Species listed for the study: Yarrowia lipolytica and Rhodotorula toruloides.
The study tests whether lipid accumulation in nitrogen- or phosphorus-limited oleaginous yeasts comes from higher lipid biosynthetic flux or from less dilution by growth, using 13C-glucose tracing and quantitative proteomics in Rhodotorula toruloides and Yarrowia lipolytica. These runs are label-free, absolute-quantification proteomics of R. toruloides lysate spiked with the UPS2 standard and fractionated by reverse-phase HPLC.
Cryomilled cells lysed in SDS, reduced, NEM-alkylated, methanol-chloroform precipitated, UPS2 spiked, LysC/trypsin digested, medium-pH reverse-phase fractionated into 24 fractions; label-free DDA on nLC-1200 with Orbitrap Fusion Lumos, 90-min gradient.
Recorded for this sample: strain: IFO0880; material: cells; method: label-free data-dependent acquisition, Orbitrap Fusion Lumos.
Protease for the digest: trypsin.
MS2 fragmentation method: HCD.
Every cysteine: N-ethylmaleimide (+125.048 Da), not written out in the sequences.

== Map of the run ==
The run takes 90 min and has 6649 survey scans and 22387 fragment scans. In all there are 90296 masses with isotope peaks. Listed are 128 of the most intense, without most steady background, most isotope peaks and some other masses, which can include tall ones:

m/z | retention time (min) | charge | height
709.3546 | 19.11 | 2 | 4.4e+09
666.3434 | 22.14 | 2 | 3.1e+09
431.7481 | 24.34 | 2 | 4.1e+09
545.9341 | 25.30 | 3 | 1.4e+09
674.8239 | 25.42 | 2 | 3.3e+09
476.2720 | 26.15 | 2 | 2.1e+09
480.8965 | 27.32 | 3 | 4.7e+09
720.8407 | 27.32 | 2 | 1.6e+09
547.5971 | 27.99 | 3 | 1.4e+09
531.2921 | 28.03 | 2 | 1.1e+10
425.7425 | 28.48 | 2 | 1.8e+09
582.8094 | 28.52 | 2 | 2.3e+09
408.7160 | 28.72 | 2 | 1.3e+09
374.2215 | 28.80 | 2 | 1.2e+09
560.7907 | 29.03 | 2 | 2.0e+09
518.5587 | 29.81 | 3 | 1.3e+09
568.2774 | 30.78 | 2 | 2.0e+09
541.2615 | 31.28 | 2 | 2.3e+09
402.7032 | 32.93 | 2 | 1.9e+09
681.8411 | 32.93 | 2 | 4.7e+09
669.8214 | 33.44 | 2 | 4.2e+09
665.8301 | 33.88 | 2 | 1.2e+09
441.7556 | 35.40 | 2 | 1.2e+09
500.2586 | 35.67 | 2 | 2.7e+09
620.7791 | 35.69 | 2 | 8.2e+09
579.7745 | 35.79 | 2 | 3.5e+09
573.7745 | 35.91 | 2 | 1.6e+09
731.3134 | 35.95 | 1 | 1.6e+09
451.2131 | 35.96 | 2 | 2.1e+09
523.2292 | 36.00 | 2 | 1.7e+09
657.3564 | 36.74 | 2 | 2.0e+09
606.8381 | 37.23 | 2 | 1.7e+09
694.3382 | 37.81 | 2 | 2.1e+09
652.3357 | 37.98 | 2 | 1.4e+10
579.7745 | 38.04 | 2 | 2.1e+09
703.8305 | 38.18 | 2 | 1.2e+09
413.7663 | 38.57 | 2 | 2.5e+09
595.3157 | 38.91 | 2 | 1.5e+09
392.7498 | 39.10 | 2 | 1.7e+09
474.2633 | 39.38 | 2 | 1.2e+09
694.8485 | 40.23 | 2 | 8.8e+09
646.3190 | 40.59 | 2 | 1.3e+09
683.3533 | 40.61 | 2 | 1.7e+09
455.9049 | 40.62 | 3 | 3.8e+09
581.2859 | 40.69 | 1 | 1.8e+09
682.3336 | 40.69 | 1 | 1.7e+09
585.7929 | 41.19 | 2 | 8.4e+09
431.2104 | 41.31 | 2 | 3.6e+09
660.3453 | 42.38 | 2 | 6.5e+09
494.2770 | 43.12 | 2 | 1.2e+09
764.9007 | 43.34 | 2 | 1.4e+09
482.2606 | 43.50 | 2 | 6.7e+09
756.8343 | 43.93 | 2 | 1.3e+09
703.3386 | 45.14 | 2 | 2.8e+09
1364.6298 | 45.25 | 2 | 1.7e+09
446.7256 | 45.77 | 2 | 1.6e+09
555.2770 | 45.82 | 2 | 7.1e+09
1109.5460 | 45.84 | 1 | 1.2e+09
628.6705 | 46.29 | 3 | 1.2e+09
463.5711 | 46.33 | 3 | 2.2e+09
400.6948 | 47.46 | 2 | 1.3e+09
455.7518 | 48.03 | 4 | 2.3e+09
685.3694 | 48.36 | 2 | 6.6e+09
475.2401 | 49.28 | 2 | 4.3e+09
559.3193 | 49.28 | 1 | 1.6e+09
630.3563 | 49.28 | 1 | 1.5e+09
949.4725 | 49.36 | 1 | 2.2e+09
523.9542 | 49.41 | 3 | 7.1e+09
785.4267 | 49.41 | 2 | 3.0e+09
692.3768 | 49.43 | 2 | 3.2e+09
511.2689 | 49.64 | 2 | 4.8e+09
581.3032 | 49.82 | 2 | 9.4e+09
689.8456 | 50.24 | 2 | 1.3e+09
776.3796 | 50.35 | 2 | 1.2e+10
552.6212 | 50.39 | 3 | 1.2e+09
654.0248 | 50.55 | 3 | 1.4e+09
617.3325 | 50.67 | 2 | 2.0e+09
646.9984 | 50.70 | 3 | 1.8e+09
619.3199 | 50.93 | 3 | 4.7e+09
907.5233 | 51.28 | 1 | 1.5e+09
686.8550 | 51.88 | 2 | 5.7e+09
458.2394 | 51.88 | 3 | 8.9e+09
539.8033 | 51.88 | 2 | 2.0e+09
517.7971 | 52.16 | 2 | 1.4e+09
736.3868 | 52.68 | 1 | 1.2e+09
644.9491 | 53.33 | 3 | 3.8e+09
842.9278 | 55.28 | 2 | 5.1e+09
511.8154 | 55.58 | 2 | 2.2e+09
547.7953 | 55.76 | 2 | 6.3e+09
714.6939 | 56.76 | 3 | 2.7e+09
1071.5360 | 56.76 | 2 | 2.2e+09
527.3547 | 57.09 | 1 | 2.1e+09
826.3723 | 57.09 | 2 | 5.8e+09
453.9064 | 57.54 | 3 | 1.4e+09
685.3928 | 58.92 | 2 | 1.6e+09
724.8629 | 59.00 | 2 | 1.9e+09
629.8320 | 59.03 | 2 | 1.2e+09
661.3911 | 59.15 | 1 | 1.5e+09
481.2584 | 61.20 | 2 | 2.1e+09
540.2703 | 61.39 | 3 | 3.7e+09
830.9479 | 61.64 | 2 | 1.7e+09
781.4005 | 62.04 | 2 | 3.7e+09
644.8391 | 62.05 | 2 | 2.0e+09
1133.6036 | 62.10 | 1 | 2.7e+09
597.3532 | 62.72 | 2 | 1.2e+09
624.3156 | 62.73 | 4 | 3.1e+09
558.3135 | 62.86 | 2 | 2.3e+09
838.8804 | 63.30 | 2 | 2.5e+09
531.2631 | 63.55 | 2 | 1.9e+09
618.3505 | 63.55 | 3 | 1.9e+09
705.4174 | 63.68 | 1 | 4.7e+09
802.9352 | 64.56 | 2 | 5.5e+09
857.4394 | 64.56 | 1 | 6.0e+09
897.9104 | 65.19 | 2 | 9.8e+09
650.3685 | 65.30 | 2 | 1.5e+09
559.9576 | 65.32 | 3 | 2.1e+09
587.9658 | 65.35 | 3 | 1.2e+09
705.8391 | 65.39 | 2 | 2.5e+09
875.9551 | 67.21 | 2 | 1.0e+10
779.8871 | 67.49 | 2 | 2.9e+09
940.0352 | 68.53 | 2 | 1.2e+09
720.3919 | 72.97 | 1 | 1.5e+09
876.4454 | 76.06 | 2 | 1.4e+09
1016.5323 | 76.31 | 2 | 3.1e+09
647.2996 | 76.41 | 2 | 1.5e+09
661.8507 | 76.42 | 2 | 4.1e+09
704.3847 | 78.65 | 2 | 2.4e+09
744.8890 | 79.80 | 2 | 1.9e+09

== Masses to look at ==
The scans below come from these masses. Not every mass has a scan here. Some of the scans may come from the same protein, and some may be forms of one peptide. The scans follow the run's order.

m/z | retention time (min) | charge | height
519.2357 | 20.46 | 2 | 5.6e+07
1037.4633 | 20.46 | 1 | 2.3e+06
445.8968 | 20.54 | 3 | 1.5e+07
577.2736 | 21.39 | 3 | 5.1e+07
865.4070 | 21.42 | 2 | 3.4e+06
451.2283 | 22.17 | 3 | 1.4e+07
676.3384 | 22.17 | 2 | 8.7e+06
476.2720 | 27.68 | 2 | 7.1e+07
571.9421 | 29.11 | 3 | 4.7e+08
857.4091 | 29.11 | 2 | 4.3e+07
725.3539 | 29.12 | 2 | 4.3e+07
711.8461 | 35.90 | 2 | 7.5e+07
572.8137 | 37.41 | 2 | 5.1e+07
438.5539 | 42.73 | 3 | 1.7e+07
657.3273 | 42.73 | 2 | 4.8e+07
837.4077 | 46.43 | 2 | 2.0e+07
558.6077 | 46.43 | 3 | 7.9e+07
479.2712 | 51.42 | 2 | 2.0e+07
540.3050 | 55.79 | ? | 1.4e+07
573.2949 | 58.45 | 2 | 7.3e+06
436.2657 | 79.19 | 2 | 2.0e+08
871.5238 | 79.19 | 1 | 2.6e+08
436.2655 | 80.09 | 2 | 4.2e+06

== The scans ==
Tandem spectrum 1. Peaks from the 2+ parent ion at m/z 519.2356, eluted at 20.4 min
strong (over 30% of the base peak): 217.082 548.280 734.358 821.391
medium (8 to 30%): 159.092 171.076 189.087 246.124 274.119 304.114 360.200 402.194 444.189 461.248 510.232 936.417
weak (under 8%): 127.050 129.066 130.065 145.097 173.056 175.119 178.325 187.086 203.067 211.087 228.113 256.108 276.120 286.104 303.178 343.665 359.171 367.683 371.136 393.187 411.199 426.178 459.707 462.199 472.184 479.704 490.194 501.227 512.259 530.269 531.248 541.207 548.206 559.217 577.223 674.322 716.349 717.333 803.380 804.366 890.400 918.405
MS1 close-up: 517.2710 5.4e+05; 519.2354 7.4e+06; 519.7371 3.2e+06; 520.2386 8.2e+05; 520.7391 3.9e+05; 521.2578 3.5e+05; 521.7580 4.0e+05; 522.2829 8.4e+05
Fragment assignments: 175.119 -> y1 | 303.178 -> y2 | 360.200 -> y3 | 461.248 -> y4 | 548.280 -> y5 | 734.358 -> y6 | 367.683 -> y6²⁺ | 821.391 -> y7 | 411.199 -> y7²⁺ | 936.417 -> y8 | 217.082 -> b2 | 304.114 -> b3 | 490.194 -> b4 | 577.223 -> b5 | 530.269 -> y5-H2O | 531.248 -> y5-NH3 | 716.349 -> y6-H2O | 717.333 -> y6-NH3 | 359.171 -> y6-NH3²⁺ | 803.380 -> y7-H2O | 804.366 -> y7-NH3 | 402.194 -> y7-H2O²⁺ | 918.405 -> y8-H2O | 459.707 -> y8-H2O²⁺ | 286.104 -> b3-H2O | 472.184 -> b4-H2O | 559.217 -> b5-H2O | 189.087 -> a2 | 276.120 -> a3 | 462.199 -> a4 | 510.232 -> precursor-H2O²⁺ | 203.067 -> int DS | 246.124 -> int SW-CO | 256.108 -> int SW-H2O | 274.119 -> int SW | 159.092 -> Imm-W
Matches:
  TDSWSTGQR 99%

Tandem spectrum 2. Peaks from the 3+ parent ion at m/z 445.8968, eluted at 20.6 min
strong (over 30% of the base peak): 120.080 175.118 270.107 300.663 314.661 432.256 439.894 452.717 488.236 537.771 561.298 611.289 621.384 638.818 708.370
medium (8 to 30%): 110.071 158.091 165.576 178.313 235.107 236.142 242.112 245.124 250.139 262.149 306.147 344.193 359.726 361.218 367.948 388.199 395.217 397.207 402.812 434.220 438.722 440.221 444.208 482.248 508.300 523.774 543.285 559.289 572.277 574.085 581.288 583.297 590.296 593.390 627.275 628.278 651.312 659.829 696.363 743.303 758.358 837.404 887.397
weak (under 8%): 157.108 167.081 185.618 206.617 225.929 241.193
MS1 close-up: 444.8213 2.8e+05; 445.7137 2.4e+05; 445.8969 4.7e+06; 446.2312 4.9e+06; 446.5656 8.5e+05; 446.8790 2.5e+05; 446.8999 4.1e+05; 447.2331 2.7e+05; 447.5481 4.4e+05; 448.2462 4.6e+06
Fragment assignments: 175.118 -> y1 | 262.149 -> y2 | 361.218 -> y3 | 432.256 -> y4 | 561.298 -> y5 | 708.370 -> y6 | 837.404 -> y7 | 590.296 -> y10²⁺ | 157.108 -> b2²⁺ | 185.618 -> b3²⁺ | 250.139 -> b4²⁺ | 314.661 -> b5²⁺ | 388.199 -> b6²⁺ | 452.717 -> b7²⁺ | 488.236 -> b8²⁺ | 537.771 -> b9²⁺ | 581.288 -> b10²⁺ | 158.091 -> y1-NH3 | 245.124 -> y2-NH3 | 344.193 -> y3-NH3 | 543.285 -> y5-H2O | 482.248 -> b4-NH3 | 611.289 -> b5-NH3 | 306.147 -> b5-NH3²⁺ | 758.358 -> b6-NH3 | 887.397 -> b7-NH3 | 444.208 -> b7-NH3²⁺ | 572.277 -> b10-H2O²⁺ | 439.894 -> precursor-H2O³⁺ | 440.221 -> precursor-NH3³⁺ | 120.080 -> Imm-F
Matches:
  RRGEEFEAVSR 99%

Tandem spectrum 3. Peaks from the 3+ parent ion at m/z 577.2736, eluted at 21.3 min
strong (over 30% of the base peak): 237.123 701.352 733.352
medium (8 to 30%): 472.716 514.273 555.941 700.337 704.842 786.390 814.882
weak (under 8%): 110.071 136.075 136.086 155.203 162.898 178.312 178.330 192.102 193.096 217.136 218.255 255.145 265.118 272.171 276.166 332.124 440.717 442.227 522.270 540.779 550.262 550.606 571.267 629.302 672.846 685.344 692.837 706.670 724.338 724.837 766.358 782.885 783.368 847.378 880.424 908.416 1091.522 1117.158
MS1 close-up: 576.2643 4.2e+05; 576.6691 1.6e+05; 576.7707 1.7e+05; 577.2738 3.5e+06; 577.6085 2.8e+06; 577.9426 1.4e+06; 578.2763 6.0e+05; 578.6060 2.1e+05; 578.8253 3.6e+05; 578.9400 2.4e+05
Fragment assignments: 272.171 -> y2 | 514.273 -> y4 | 629.302 -> y5 | 700.337 -> y6 | 847.378 -> y7 | 472.716 -> y8²⁺ | 704.842 -> y12²⁺ | 733.352 -> y13²⁺ | 814.882 -> y14²⁺ | 265.118 -> b2 | 786.390 -> b7 | 442.227 -> b8²⁺ | 255.145 -> y2-NH3 | 880.424 -> y8-CH4SO | 440.717 -> y8-CH4SO²⁺ | 1091.522 -> y10-CH4SO | 672.846 -> y12-CH4SO²⁺ | 701.352 -> y13-CH4SO²⁺ | 724.338 -> y13-H2O²⁺ | 724.837 -> y13-NH3²⁺ | 782.885 -> y14-CH4SO²⁺ | 237.123 -> a2 | 555.941 -> precursor-CH4SO³⁺ | 571.267 -> precursor-H2O³⁺ | 136.075 -> Imm-Y
Matches:
  TYGPRPNPM[Oxidation]ADNQPR 99%

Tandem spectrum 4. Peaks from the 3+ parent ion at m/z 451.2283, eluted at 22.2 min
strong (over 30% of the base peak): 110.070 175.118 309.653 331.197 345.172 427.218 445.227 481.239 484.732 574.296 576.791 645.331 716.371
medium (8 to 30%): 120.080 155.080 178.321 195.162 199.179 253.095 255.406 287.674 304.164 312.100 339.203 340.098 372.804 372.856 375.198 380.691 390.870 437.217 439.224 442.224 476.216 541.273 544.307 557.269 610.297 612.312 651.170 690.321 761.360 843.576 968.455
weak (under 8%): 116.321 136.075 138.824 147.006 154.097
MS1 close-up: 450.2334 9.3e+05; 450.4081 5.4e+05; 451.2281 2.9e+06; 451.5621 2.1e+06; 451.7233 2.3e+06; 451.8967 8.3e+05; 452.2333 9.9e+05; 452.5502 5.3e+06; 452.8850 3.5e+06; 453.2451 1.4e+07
Fragment assignments: 175.118 -> y1 | 304.164 -> y2 | 375.198 -> y3 | 574.296 -> y5 | 645.331 -> y6 | 716.371 -> y7 | 427.218 -> y8²⁺ | 968.455 -> y9 | 484.732 -> y9²⁺ | 541.273 -> y10²⁺ | 576.791 -> y11²⁺ | 612.312 -> y12²⁺ | 557.269 -> y5-NH3 | 476.216 -> y9-NH3²⁺ | 481.239 -> b5-H2O | 309.653 -> b6-H2O²⁺ | 690.321 -> b7-NH3 | 345.172 -> b7-H2O²⁺ | 761.360 -> b8-NH3 | 380.691 -> b8-H2O²⁺ | 445.227 -> precursor-H2O³⁺ | 253.095 -> int DH | 437.217 -> int AIDH | 110.070 -> Imm-H
Matches:
  QAAIDHAAQAAER 99%

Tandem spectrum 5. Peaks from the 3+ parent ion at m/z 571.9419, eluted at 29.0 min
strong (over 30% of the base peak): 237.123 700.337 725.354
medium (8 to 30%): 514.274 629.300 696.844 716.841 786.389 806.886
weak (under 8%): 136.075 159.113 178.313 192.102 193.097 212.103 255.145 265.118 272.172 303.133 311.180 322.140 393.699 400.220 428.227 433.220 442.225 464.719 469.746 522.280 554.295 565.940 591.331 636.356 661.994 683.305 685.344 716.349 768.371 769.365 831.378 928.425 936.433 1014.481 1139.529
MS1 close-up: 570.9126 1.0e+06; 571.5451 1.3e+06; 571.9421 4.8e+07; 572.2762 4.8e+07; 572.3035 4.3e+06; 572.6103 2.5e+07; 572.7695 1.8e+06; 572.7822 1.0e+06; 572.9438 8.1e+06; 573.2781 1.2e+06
Compared with scan 3, this peptide measures about 16.00 Da lighter. Recurring here: that scan's b2, b7, b8²⁺, y2, y4, y5 and y6. Moved by the same mass, divided by the ion's charge: scan 3's y7 to 831.378, y8²⁺ to 464.719, y12²⁺ to 696.844, y13²⁺ to 725.354, y14²⁺ to 806.886.
Fragment assignments: 272.172 -> y2 | 514.274 -> y4 | 629.300 -> y5 | 700.337 -> y6 | 831.378 -> y7 | 928.425 -> y8 | 464.719 -> y8²⁺ | 1139.529 -> y10 | 696.844 -> y12²⁺ | 725.354 -> y13²⁺ | 806.886 -> y14²⁺ | 265.118 -> b2 | 322.140 -> b3 | 786.389 -> b7 | 393.699 -> b7²⁺ | 442.225 -> b8²⁺ | 1014.481 -> b9 | 255.145 -> y2-NH3 | 683.305 -> y6-NH3 | 716.349 -> y13-H2O²⁺ | 716.841 -> y13-NH3²⁺ | 769.365 -> b7-NH3 | 433.220 -> b8-H2O²⁺ | 237.123 -> a2 | 565.940 -> precursor-H2O³⁺ | 212.103 -> int PN | 136.075 -> Imm-Y
Matches:
  TYGPRPNPMADNQPR 99%

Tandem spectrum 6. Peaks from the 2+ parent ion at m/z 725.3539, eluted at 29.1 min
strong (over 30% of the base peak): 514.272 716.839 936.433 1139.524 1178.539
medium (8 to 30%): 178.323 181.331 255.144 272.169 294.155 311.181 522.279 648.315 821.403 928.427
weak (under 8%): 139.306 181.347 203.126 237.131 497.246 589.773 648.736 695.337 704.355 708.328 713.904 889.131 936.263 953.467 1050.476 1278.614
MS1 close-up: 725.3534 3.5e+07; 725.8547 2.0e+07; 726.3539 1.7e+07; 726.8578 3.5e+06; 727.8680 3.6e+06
Compared with scan 5, this peptide measures about 264.11 Da lighter. The two peak together, so the shorter may have broken off the longer in the ion source. The peaks in common include scan 5's y2, y4, y8 and y10. Shifted by that mass: that scan's b7 to 522.279 (b5 here).
Fragment assignments: 272.169 -> y2 | 514.272 -> y4 | 928.427 -> y8 | 1139.524 -> y10 | 648.315 -> y11²⁺ | 311.181 -> b3 | 522.279 -> b5 | 821.403 -> b8 | 936.433 -> b9 | 1050.476 -> b10 | 1178.539 -> b11 | 589.773 -> b11²⁺ | 255.144 -> y2-NH3 | 497.246 -> y4-NH3 | 294.155 -> b3-NH3 | 716.839 -> precursor-NH3²⁺
Matches:
  GPRPNPMADNQPR 99%

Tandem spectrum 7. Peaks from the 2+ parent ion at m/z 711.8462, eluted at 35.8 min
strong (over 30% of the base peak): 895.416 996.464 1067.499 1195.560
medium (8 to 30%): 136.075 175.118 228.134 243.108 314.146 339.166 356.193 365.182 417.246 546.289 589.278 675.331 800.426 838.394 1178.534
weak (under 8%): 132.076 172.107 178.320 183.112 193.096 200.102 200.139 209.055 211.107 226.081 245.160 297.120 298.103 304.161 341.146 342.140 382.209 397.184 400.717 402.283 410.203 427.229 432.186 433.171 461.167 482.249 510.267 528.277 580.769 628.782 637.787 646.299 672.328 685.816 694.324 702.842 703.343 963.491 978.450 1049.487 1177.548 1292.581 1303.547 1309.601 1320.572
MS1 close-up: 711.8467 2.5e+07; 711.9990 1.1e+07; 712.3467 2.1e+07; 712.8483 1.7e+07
Fragment assignments: 175.118 -> y1 | 304.161 -> y2 | 417.246 -> y3 | 546.289 -> y4 | 675.331 -> y5 | 838.394 -> y6 | 895.416 -> y7 | 996.464 -> y8 | 1067.499 -> y9 | 1195.560 -> y10 | 1309.601 -> y11 | 228.134 -> b2 | 356.193 -> b3 | 427.229 -> b4 | 528.277 -> b5 | 978.450 -> y8-H2O | 1049.487 -> y9-H2O | 1177.548 -> y10-H2O | 1178.534 -> y10-NH3 | 589.278 -> y10-H2O²⁺ | 1292.581 -> y11-NH3 | 646.299 -> y11-H2O²⁺ | 211.107 -> b2-NH3 | 339.166 -> b3-NH3 | 410.203 -> b4-NH3 | 510.267 -> b5-H2O | 200.139 -> a2 | 702.842 -> precursor-H2O²⁺ | 172.107 -> int QA-CO | 200.102 -> int QA | 243.108 -> int NQ | 314.146 -> int NQA | 136.075 -> Imm-Y | 703.343 -> precursor-H2O²⁺+i
Matches:
  INQATGYEEIER 99%

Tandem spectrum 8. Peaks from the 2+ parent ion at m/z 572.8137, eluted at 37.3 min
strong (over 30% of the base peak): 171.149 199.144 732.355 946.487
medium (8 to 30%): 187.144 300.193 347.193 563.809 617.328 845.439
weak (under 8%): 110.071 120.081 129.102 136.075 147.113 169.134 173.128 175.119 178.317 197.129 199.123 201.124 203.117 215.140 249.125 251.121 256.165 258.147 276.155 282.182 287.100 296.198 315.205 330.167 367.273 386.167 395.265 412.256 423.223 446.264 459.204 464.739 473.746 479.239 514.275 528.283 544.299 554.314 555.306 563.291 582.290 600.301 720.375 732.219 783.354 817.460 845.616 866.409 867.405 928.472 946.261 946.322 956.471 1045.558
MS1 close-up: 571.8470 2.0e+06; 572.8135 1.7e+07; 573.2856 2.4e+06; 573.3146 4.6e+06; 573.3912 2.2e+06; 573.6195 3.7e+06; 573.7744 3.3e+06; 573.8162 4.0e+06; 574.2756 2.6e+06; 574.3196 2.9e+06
Fragment assignments: 147.113 -> y1 | 276.155 -> y2 | 347.193 -> y3 | 446.264 -> y4 | 617.328 -> y6 | 732.355 -> y7 | 845.439 -> y8 | 423.223 -> y8²⁺ | 946.487 -> y9 | 473.746 -> y9²⁺ | 1045.558 -> y10 | 199.144 -> b2 | 300.193 -> b3 | 129.102 -> y1-H2O | 258.147 -> y2-H2O | 330.167 -> y3-NH3 | 600.301 -> y6-NH3 | 928.472 -> y9-H2O | 464.739 -> y9-H2O²⁺ | 514.275 -> y10-H2O²⁺ | 282.182 -> b3-H2O | 395.265 -> b4-H2O | 171.149 -> a2 | 563.809 -> precursor-H2O²⁺ | 173.128 -> int VT-CO | 187.144 -> int TL-CO | 197.129 -> int TL-H2O | 201.124 -> int VT | 215.140 -> int TL | 287.100 -> int DGN | 386.167 -> int DGNV
Matches:
  VVTLDGNVAEK 99%

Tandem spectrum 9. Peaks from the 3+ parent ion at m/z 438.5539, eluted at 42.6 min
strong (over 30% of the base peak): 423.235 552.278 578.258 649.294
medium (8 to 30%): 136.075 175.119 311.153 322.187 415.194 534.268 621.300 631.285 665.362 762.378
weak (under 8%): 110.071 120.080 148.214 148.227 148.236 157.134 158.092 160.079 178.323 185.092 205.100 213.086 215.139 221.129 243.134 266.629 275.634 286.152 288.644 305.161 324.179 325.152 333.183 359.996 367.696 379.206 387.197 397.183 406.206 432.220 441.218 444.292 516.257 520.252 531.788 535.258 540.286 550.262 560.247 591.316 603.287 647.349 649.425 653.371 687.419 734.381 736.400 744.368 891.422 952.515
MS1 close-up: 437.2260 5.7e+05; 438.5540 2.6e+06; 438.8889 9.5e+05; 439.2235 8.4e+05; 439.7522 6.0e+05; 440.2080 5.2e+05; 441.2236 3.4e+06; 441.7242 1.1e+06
Fragment assignments: 175.119 -> y1 | 322.187 -> y2 | 423.235 -> y3 | 552.278 -> y4 | 665.362 -> y5 | 333.183 -> y5²⁺ | 736.400 -> y6 | 286.152 -> b2 | 415.194 -> b3 | 578.258 -> b4 | 649.294 -> b5 | 325.152 -> b5²⁺ | 762.378 -> b6 | 891.422 -> b7 | 158.092 -> y1-NH3 | 305.161 -> y2-NH3 | 406.206 -> y3-NH3 | 534.268 -> y4-H2O | 647.349 -> y5-H2O | 324.179 -> y5-H2O²⁺ | 397.183 -> b3-H2O | 560.247 -> b4-H2O | 631.285 -> b5-H2O | 744.368 -> b6-H2O | 387.197 -> a3 | 550.262 -> a4 | 621.300 -> a5 | 734.381 -> a6 | 215.139 -> int LE-CO | 243.134 -> int LE | 520.252 -> int REYA | 120.080 -> Imm-F | 136.075 -> Imm-Y
Matches:
  EREYALETFR 99%

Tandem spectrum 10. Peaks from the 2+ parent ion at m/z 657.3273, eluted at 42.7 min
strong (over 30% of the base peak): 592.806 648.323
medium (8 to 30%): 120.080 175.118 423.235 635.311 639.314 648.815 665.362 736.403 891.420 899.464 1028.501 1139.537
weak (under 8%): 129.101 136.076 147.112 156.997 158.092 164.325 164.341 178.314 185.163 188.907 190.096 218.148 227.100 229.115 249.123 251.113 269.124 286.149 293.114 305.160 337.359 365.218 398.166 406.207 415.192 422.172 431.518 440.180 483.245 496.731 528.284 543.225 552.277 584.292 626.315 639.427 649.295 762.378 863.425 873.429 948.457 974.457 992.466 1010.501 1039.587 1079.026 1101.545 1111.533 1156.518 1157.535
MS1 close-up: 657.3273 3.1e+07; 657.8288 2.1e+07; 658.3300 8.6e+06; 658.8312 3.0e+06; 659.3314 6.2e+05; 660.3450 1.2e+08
Same neutral mass as scan 9, at another charge and at about the same time. Shared peaks include that scan's b5, b6, b7, y1, y3, y4, y5 and y6.
Fragment assignments: 175.118 -> y1 | 423.235 -> y3 | 552.277 -> y4 | 665.362 -> y5 | 736.403 -> y6 | 899.464 -> y7 | 1028.501 -> y8 | 592.806 -> y9²⁺ | 286.149 -> b2 | 415.192 -> b3 | 649.295 -> b5 | 762.378 -> b6 | 891.420 -> b7 | 992.466 -> b8 | 1139.537 -> b9 | 158.092 -> y1-NH3 | 305.160 -> y2-NH3 | 406.207 -> y3-NH3 | 1010.501 -> y8-H2O | 584.292 -> y9-NH3²⁺ | 269.124 -> b2-NH3 | 398.166 -> b3-NH3 | 974.457 -> b8-H2O | 863.425 -> a7 | 1111.533 -> a9 | 648.323 -> precursor-H2O²⁺ | 648.815 -> precursor-NH3²⁺ | 249.123 -> int TF | 293.114 -> int EY | 120.080 -> Imm-F | 136.076 -> Imm-Y
Matches:
  EREYALETFR 99%

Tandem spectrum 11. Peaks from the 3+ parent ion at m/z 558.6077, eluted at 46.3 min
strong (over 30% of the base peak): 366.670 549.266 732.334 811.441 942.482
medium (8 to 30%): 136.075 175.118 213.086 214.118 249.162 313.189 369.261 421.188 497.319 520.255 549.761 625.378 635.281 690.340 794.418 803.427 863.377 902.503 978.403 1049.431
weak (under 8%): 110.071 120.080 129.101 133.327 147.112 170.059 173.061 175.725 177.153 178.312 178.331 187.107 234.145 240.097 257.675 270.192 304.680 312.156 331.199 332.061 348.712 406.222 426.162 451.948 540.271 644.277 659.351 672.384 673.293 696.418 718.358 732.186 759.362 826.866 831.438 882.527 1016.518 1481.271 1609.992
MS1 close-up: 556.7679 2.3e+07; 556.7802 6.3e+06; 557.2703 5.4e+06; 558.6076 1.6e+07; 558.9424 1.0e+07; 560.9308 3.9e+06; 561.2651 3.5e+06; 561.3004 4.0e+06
Fragment assignments: 175.118 -> y1 | 421.188 -> y3 | 520.255 -> y4 | 635.281 -> y5 | 732.334 -> y6 | 366.670 -> y6²⁺ | 863.377 -> y7 | 978.403 -> y8 | 1049.431 -> y9 | 759.362 -> y13²⁺ | 270.192 -> b2 | 369.261 -> b3 | 497.319 -> b4 | 249.162 -> b4²⁺ | 625.378 -> b5 | 313.189 -> b5²⁺ | 696.418 -> b6 | 348.712 -> b6²⁺ | 811.441 -> b7 | 406.222 -> b7²⁺ | 942.482 -> b8 | 644.277 -> y11-H2O²⁺ | 304.680 -> b5-NH3²⁺ | 794.418 -> b7-NH3 | 213.086 -> int PD | 312.156 -> int PDV
Matches:
  RIVQQADMPDVMDR 99%

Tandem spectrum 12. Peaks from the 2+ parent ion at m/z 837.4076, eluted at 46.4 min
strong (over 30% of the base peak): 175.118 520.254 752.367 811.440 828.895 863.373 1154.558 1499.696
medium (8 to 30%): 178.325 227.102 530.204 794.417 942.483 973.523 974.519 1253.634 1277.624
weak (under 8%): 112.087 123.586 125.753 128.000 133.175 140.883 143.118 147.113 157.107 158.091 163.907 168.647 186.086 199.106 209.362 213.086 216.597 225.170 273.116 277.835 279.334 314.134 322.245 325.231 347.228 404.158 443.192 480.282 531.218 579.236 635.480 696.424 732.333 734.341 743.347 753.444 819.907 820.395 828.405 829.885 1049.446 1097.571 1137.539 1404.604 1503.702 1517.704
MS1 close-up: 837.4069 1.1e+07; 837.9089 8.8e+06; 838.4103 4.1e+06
Same neutral mass as scan 11, at another charge and at about the same time. The peaks in common include that scan's b7, b8, y1, y4, y6, y7 and y9.
Fragment assignments: 175.118 -> y1 | 520.254 -> y4 | 732.333 -> y6 | 863.373 -> y7 | 1049.446 -> y9 | 1517.704 -> y13 | 811.440 -> b7 | 942.483 -> b8 | 1154.558 -> b10 | 1253.634 -> b11 | 1499.696 -> b13 | 157.107 -> y1-H2O | 158.091 -> y1-NH3 | 273.116 -> y2-NH3 | 404.158 -> y3-NH3 | 794.417 -> b7-NH3 | 1137.539 -> b10-NH3 | 828.405 -> precursor-H2O²⁺ | 828.895 -> precursor-NH3²⁺ | 213.086 -> int PD | 443.192 -> int MPDV | 112.087 -> Imm-R-NH3
Matches:
  RIVQQADMPDVMDR 99%

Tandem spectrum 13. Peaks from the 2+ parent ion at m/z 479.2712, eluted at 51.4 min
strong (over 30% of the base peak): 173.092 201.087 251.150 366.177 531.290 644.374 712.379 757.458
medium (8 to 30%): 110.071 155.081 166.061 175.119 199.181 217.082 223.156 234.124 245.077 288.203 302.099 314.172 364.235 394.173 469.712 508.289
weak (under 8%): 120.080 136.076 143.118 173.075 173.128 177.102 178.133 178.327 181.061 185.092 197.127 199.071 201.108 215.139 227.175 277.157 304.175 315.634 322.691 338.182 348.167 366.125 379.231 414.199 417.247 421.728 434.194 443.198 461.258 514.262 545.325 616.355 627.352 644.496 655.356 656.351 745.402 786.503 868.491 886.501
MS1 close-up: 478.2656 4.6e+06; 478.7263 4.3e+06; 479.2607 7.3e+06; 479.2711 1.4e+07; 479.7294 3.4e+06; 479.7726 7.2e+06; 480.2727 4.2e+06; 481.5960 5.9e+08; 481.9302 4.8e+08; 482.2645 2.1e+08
Fragment assignments: 175.119 -> y1 | 288.203 -> y2 | 417.247 -> y3 | 531.290 -> y4 | 644.374 -> y5 | 322.691 -> y5²⁺ | 757.458 -> y6 | 379.231 -> y6²⁺ | 886.501 -> y7 | 201.087 -> b2 | 314.172 -> b3 | 514.262 -> y4-NH3 | 627.352 -> y5-NH3 | 868.491 -> y7-H2O | 173.092 -> a2 | 199.181 -> int LL-CO | 227.175 -> int LL
Matches:
  AELLNELR 99%

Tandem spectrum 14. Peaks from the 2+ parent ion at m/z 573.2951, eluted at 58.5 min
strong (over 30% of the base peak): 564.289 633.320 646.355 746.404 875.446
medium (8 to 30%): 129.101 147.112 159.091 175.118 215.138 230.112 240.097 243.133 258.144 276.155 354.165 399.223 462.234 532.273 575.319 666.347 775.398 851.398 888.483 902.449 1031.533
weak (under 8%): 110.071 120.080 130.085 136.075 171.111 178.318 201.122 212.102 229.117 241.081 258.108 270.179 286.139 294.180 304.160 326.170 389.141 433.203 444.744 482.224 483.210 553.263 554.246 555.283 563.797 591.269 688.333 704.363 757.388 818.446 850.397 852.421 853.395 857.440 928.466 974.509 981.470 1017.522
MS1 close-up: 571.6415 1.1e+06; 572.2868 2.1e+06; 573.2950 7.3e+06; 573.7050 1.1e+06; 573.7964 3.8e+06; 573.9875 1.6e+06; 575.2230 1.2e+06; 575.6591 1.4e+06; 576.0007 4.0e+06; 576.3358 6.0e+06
Fragment assignments: 147.112 -> y1 | 276.155 -> y2 | 462.234 -> y3 | 575.319 -> y4 | 646.355 -> y5 | 775.398 -> y6 | 888.483 -> y7 | 444.744 -> y7²⁺ | 1017.522 -> y8 | 258.108 -> b2 | 129.101 -> y1-H2O | 130.085 -> y1-NH3 | 258.144 -> y2-H2O | 757.388 -> y6-H2O | 240.097 -> b2-H2O | 241.081 -> b2-NH3 | 354.165 -> b3-NH3 | 482.224 -> b4-H2O | 483.210 -> b4-NH3 | 553.263 -> b5-H2O | 554.246 -> b5-NH3 | 666.347 -> b6-H2O | 852.421 -> b7-H2O | 981.470 -> b8-H2O | 230.112 -> a2 | 564.289 -> precursor-H2O²⁺ | 215.138 -> int EL-CO | 243.133 -> int EL | 159.091 -> Imm-W
Matches:
  QELEALWEK 99%
Apparently also in the isolation window: LGVELTVEER, 2+, precursor 572.81. Ions: 171.111 -> b2 | 175.118 -> y1 | 270.179 -> b3 | 304.160 -> y2 | 399.223 -> b4 | 433.203 -> y3 | 532.273 -> y4 | 633.320 -> y5 | 746.404 -> y6 | 875.446 -> y7 | 974.509 -> y8 | 1031.533 -> y9

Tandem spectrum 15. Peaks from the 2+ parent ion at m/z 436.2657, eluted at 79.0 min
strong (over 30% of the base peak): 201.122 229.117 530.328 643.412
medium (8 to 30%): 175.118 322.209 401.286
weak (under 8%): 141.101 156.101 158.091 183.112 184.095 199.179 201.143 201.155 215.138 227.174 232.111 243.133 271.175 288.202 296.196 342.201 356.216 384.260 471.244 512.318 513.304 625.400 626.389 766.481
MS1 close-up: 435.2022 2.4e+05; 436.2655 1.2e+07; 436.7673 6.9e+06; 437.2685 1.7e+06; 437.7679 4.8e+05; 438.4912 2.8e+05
Fragment assignments: 175.118 -> y1 | 288.202 -> y2 | 401.286 -> y3 | 530.328 -> y4 | 643.412 -> y5 | 322.209 -> y5²⁺ | 229.117 -> b2 | 342.201 -> b3 | 471.244 -> b4 | 158.091 -> y1-NH3 | 271.175 -> y2-NH3 | 384.260 -> y3-NH3 | 512.318 -> y4-H2O | 513.304 -> y4-NH3 | 625.400 -> y5-H2O | 626.389 -> y5-NH3 | 201.122 -> a2 | 199.179 -> int LI-CO | 215.138 -> int IE-CO | 227.174 -> int LI | 243.133 -> int IE | 356.216 -> int LIE
Matches:
  DLIELLR 98%

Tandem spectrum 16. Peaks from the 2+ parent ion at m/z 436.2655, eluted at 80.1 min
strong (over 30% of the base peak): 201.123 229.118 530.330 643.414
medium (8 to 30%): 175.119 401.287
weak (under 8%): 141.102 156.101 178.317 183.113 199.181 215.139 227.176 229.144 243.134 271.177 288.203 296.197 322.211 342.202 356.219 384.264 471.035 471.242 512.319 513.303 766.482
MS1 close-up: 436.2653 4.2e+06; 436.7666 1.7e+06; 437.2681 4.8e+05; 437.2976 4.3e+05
Same precursor as scan 15. Recurring here: scan 15's b3, b4, y1, y2, y3, y4, y5 and y5²⁺.
Fragment assignments: 175.119 -> y1 | 288.203 -> y2 | 401.287 -> y3 | 530.330 -> y4 | 643.414 -> y5 | 322.211 -> y5²⁺ | 229.118 -> b2 | 342.202 -> b3 | 471.242 -> b4 | 271.177 -> y2-NH3 | 384.264 -> y3-NH3 | 512.319 -> y4-H2O | 513.303 -> y4-NH3 | 201.123 -> a2 | 199.181 -> int LI-CO | 215.139 -> int IE-CO | 227.176 -> int LI | 243.134 -> int IE | 356.219 -> int LIE
Matches:
  DLIELLR 98%

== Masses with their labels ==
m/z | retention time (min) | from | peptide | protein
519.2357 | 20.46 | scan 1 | TDSWSTGQR | RNA helicase (A0A0K3CDW2)
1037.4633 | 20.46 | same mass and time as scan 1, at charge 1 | TDSWSTGQR | RNA helicase (A0A0K3CDW2)
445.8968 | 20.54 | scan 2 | RRGEEFEAVSR | Structural maintenance of chromosomes protein 4 (A0A0K3CPZ1)
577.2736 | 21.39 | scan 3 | TYGPRPNPM[Oxidation]ADNQPR | RNA helicase (A0A0K3CDW2)
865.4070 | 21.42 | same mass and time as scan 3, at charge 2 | TYGPRPNPM[Oxidation]ADNQPR | RNA helicase (A0A0K3CDW2)
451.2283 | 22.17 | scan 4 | QAAIDHAAQAAER | Structural maintenance of chromosomes protein 4 (A0A0K3CPZ1)
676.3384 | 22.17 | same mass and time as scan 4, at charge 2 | QAAIDHAAQAAER | Structural maintenance of chromosomes protein 4 (A0A0K3CPZ1)
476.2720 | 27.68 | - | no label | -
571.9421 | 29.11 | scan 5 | TYGPRPNPMADNQPR | RNA helicase (A0A0K3CDW2)
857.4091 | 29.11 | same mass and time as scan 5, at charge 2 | TYGPRPNPMADNQPR | RNA helicase (A0A0K3CDW2)
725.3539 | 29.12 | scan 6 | GPRPNPMADNQPR | RNA helicase (A0A0K3CDW2)
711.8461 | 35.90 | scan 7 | INQATGYEEIER | Sensitive to high expression protein 9, mitochondrial (A0A2T0AHZ4)
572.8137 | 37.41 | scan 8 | VVTLDGNVAEK | Structural maintenance of chromosomes protein 4 (A0A0K3CPZ1)
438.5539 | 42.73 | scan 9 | EREYALETFR | RNA helicase (A0A0K3CDW2)
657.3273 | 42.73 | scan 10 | EREYALETFR | RNA helicase (A0A0K3CDW2)
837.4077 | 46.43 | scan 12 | RIVQQADMPDVMDR | RNA helicase (A0A0K3CDW2)
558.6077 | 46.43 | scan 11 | RIVQQADMPDVMDR | RNA helicase (A0A0K3CDW2)
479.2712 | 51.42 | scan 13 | AELLNELR | Structural maintenance of chromosomes protein 4 (A0A0K3CPZ1)
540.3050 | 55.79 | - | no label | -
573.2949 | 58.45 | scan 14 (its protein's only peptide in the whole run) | QELEALWEK | Cytidine deaminase-like protein (A0A0K3CRD6) (rests on one peptide)
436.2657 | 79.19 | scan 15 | DLIELLR | RNA helicase (A0A0K3CDW2)
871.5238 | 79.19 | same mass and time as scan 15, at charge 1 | DLIELLR | RNA helicase (A0A0K3CDW2)
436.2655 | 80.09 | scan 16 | DLIELLR | RNA helicase (A0A0K3CDW2)

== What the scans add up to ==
- Scans 1, 3, 5, 6, 9, 10, 11, 12, 15 and 16: 6 peptides of RNA helicase (FGENESH: predicted gene_2.381, A0A0K3CDW2). These scans cover residues 80-88, 238-252, 357-370, 473-482 and 549-555 of its 659 residues.
- Scans 2, 4, 8 and 13: 4 peptides of Structural maintenance of chromosomes protein 4 (FGENESH: predicted gene_9.458, A0A0K3CPZ1). These scans cover residues 383-395, 1122-1132, 1222-1229 and 1505-1515 of its 1719 residues.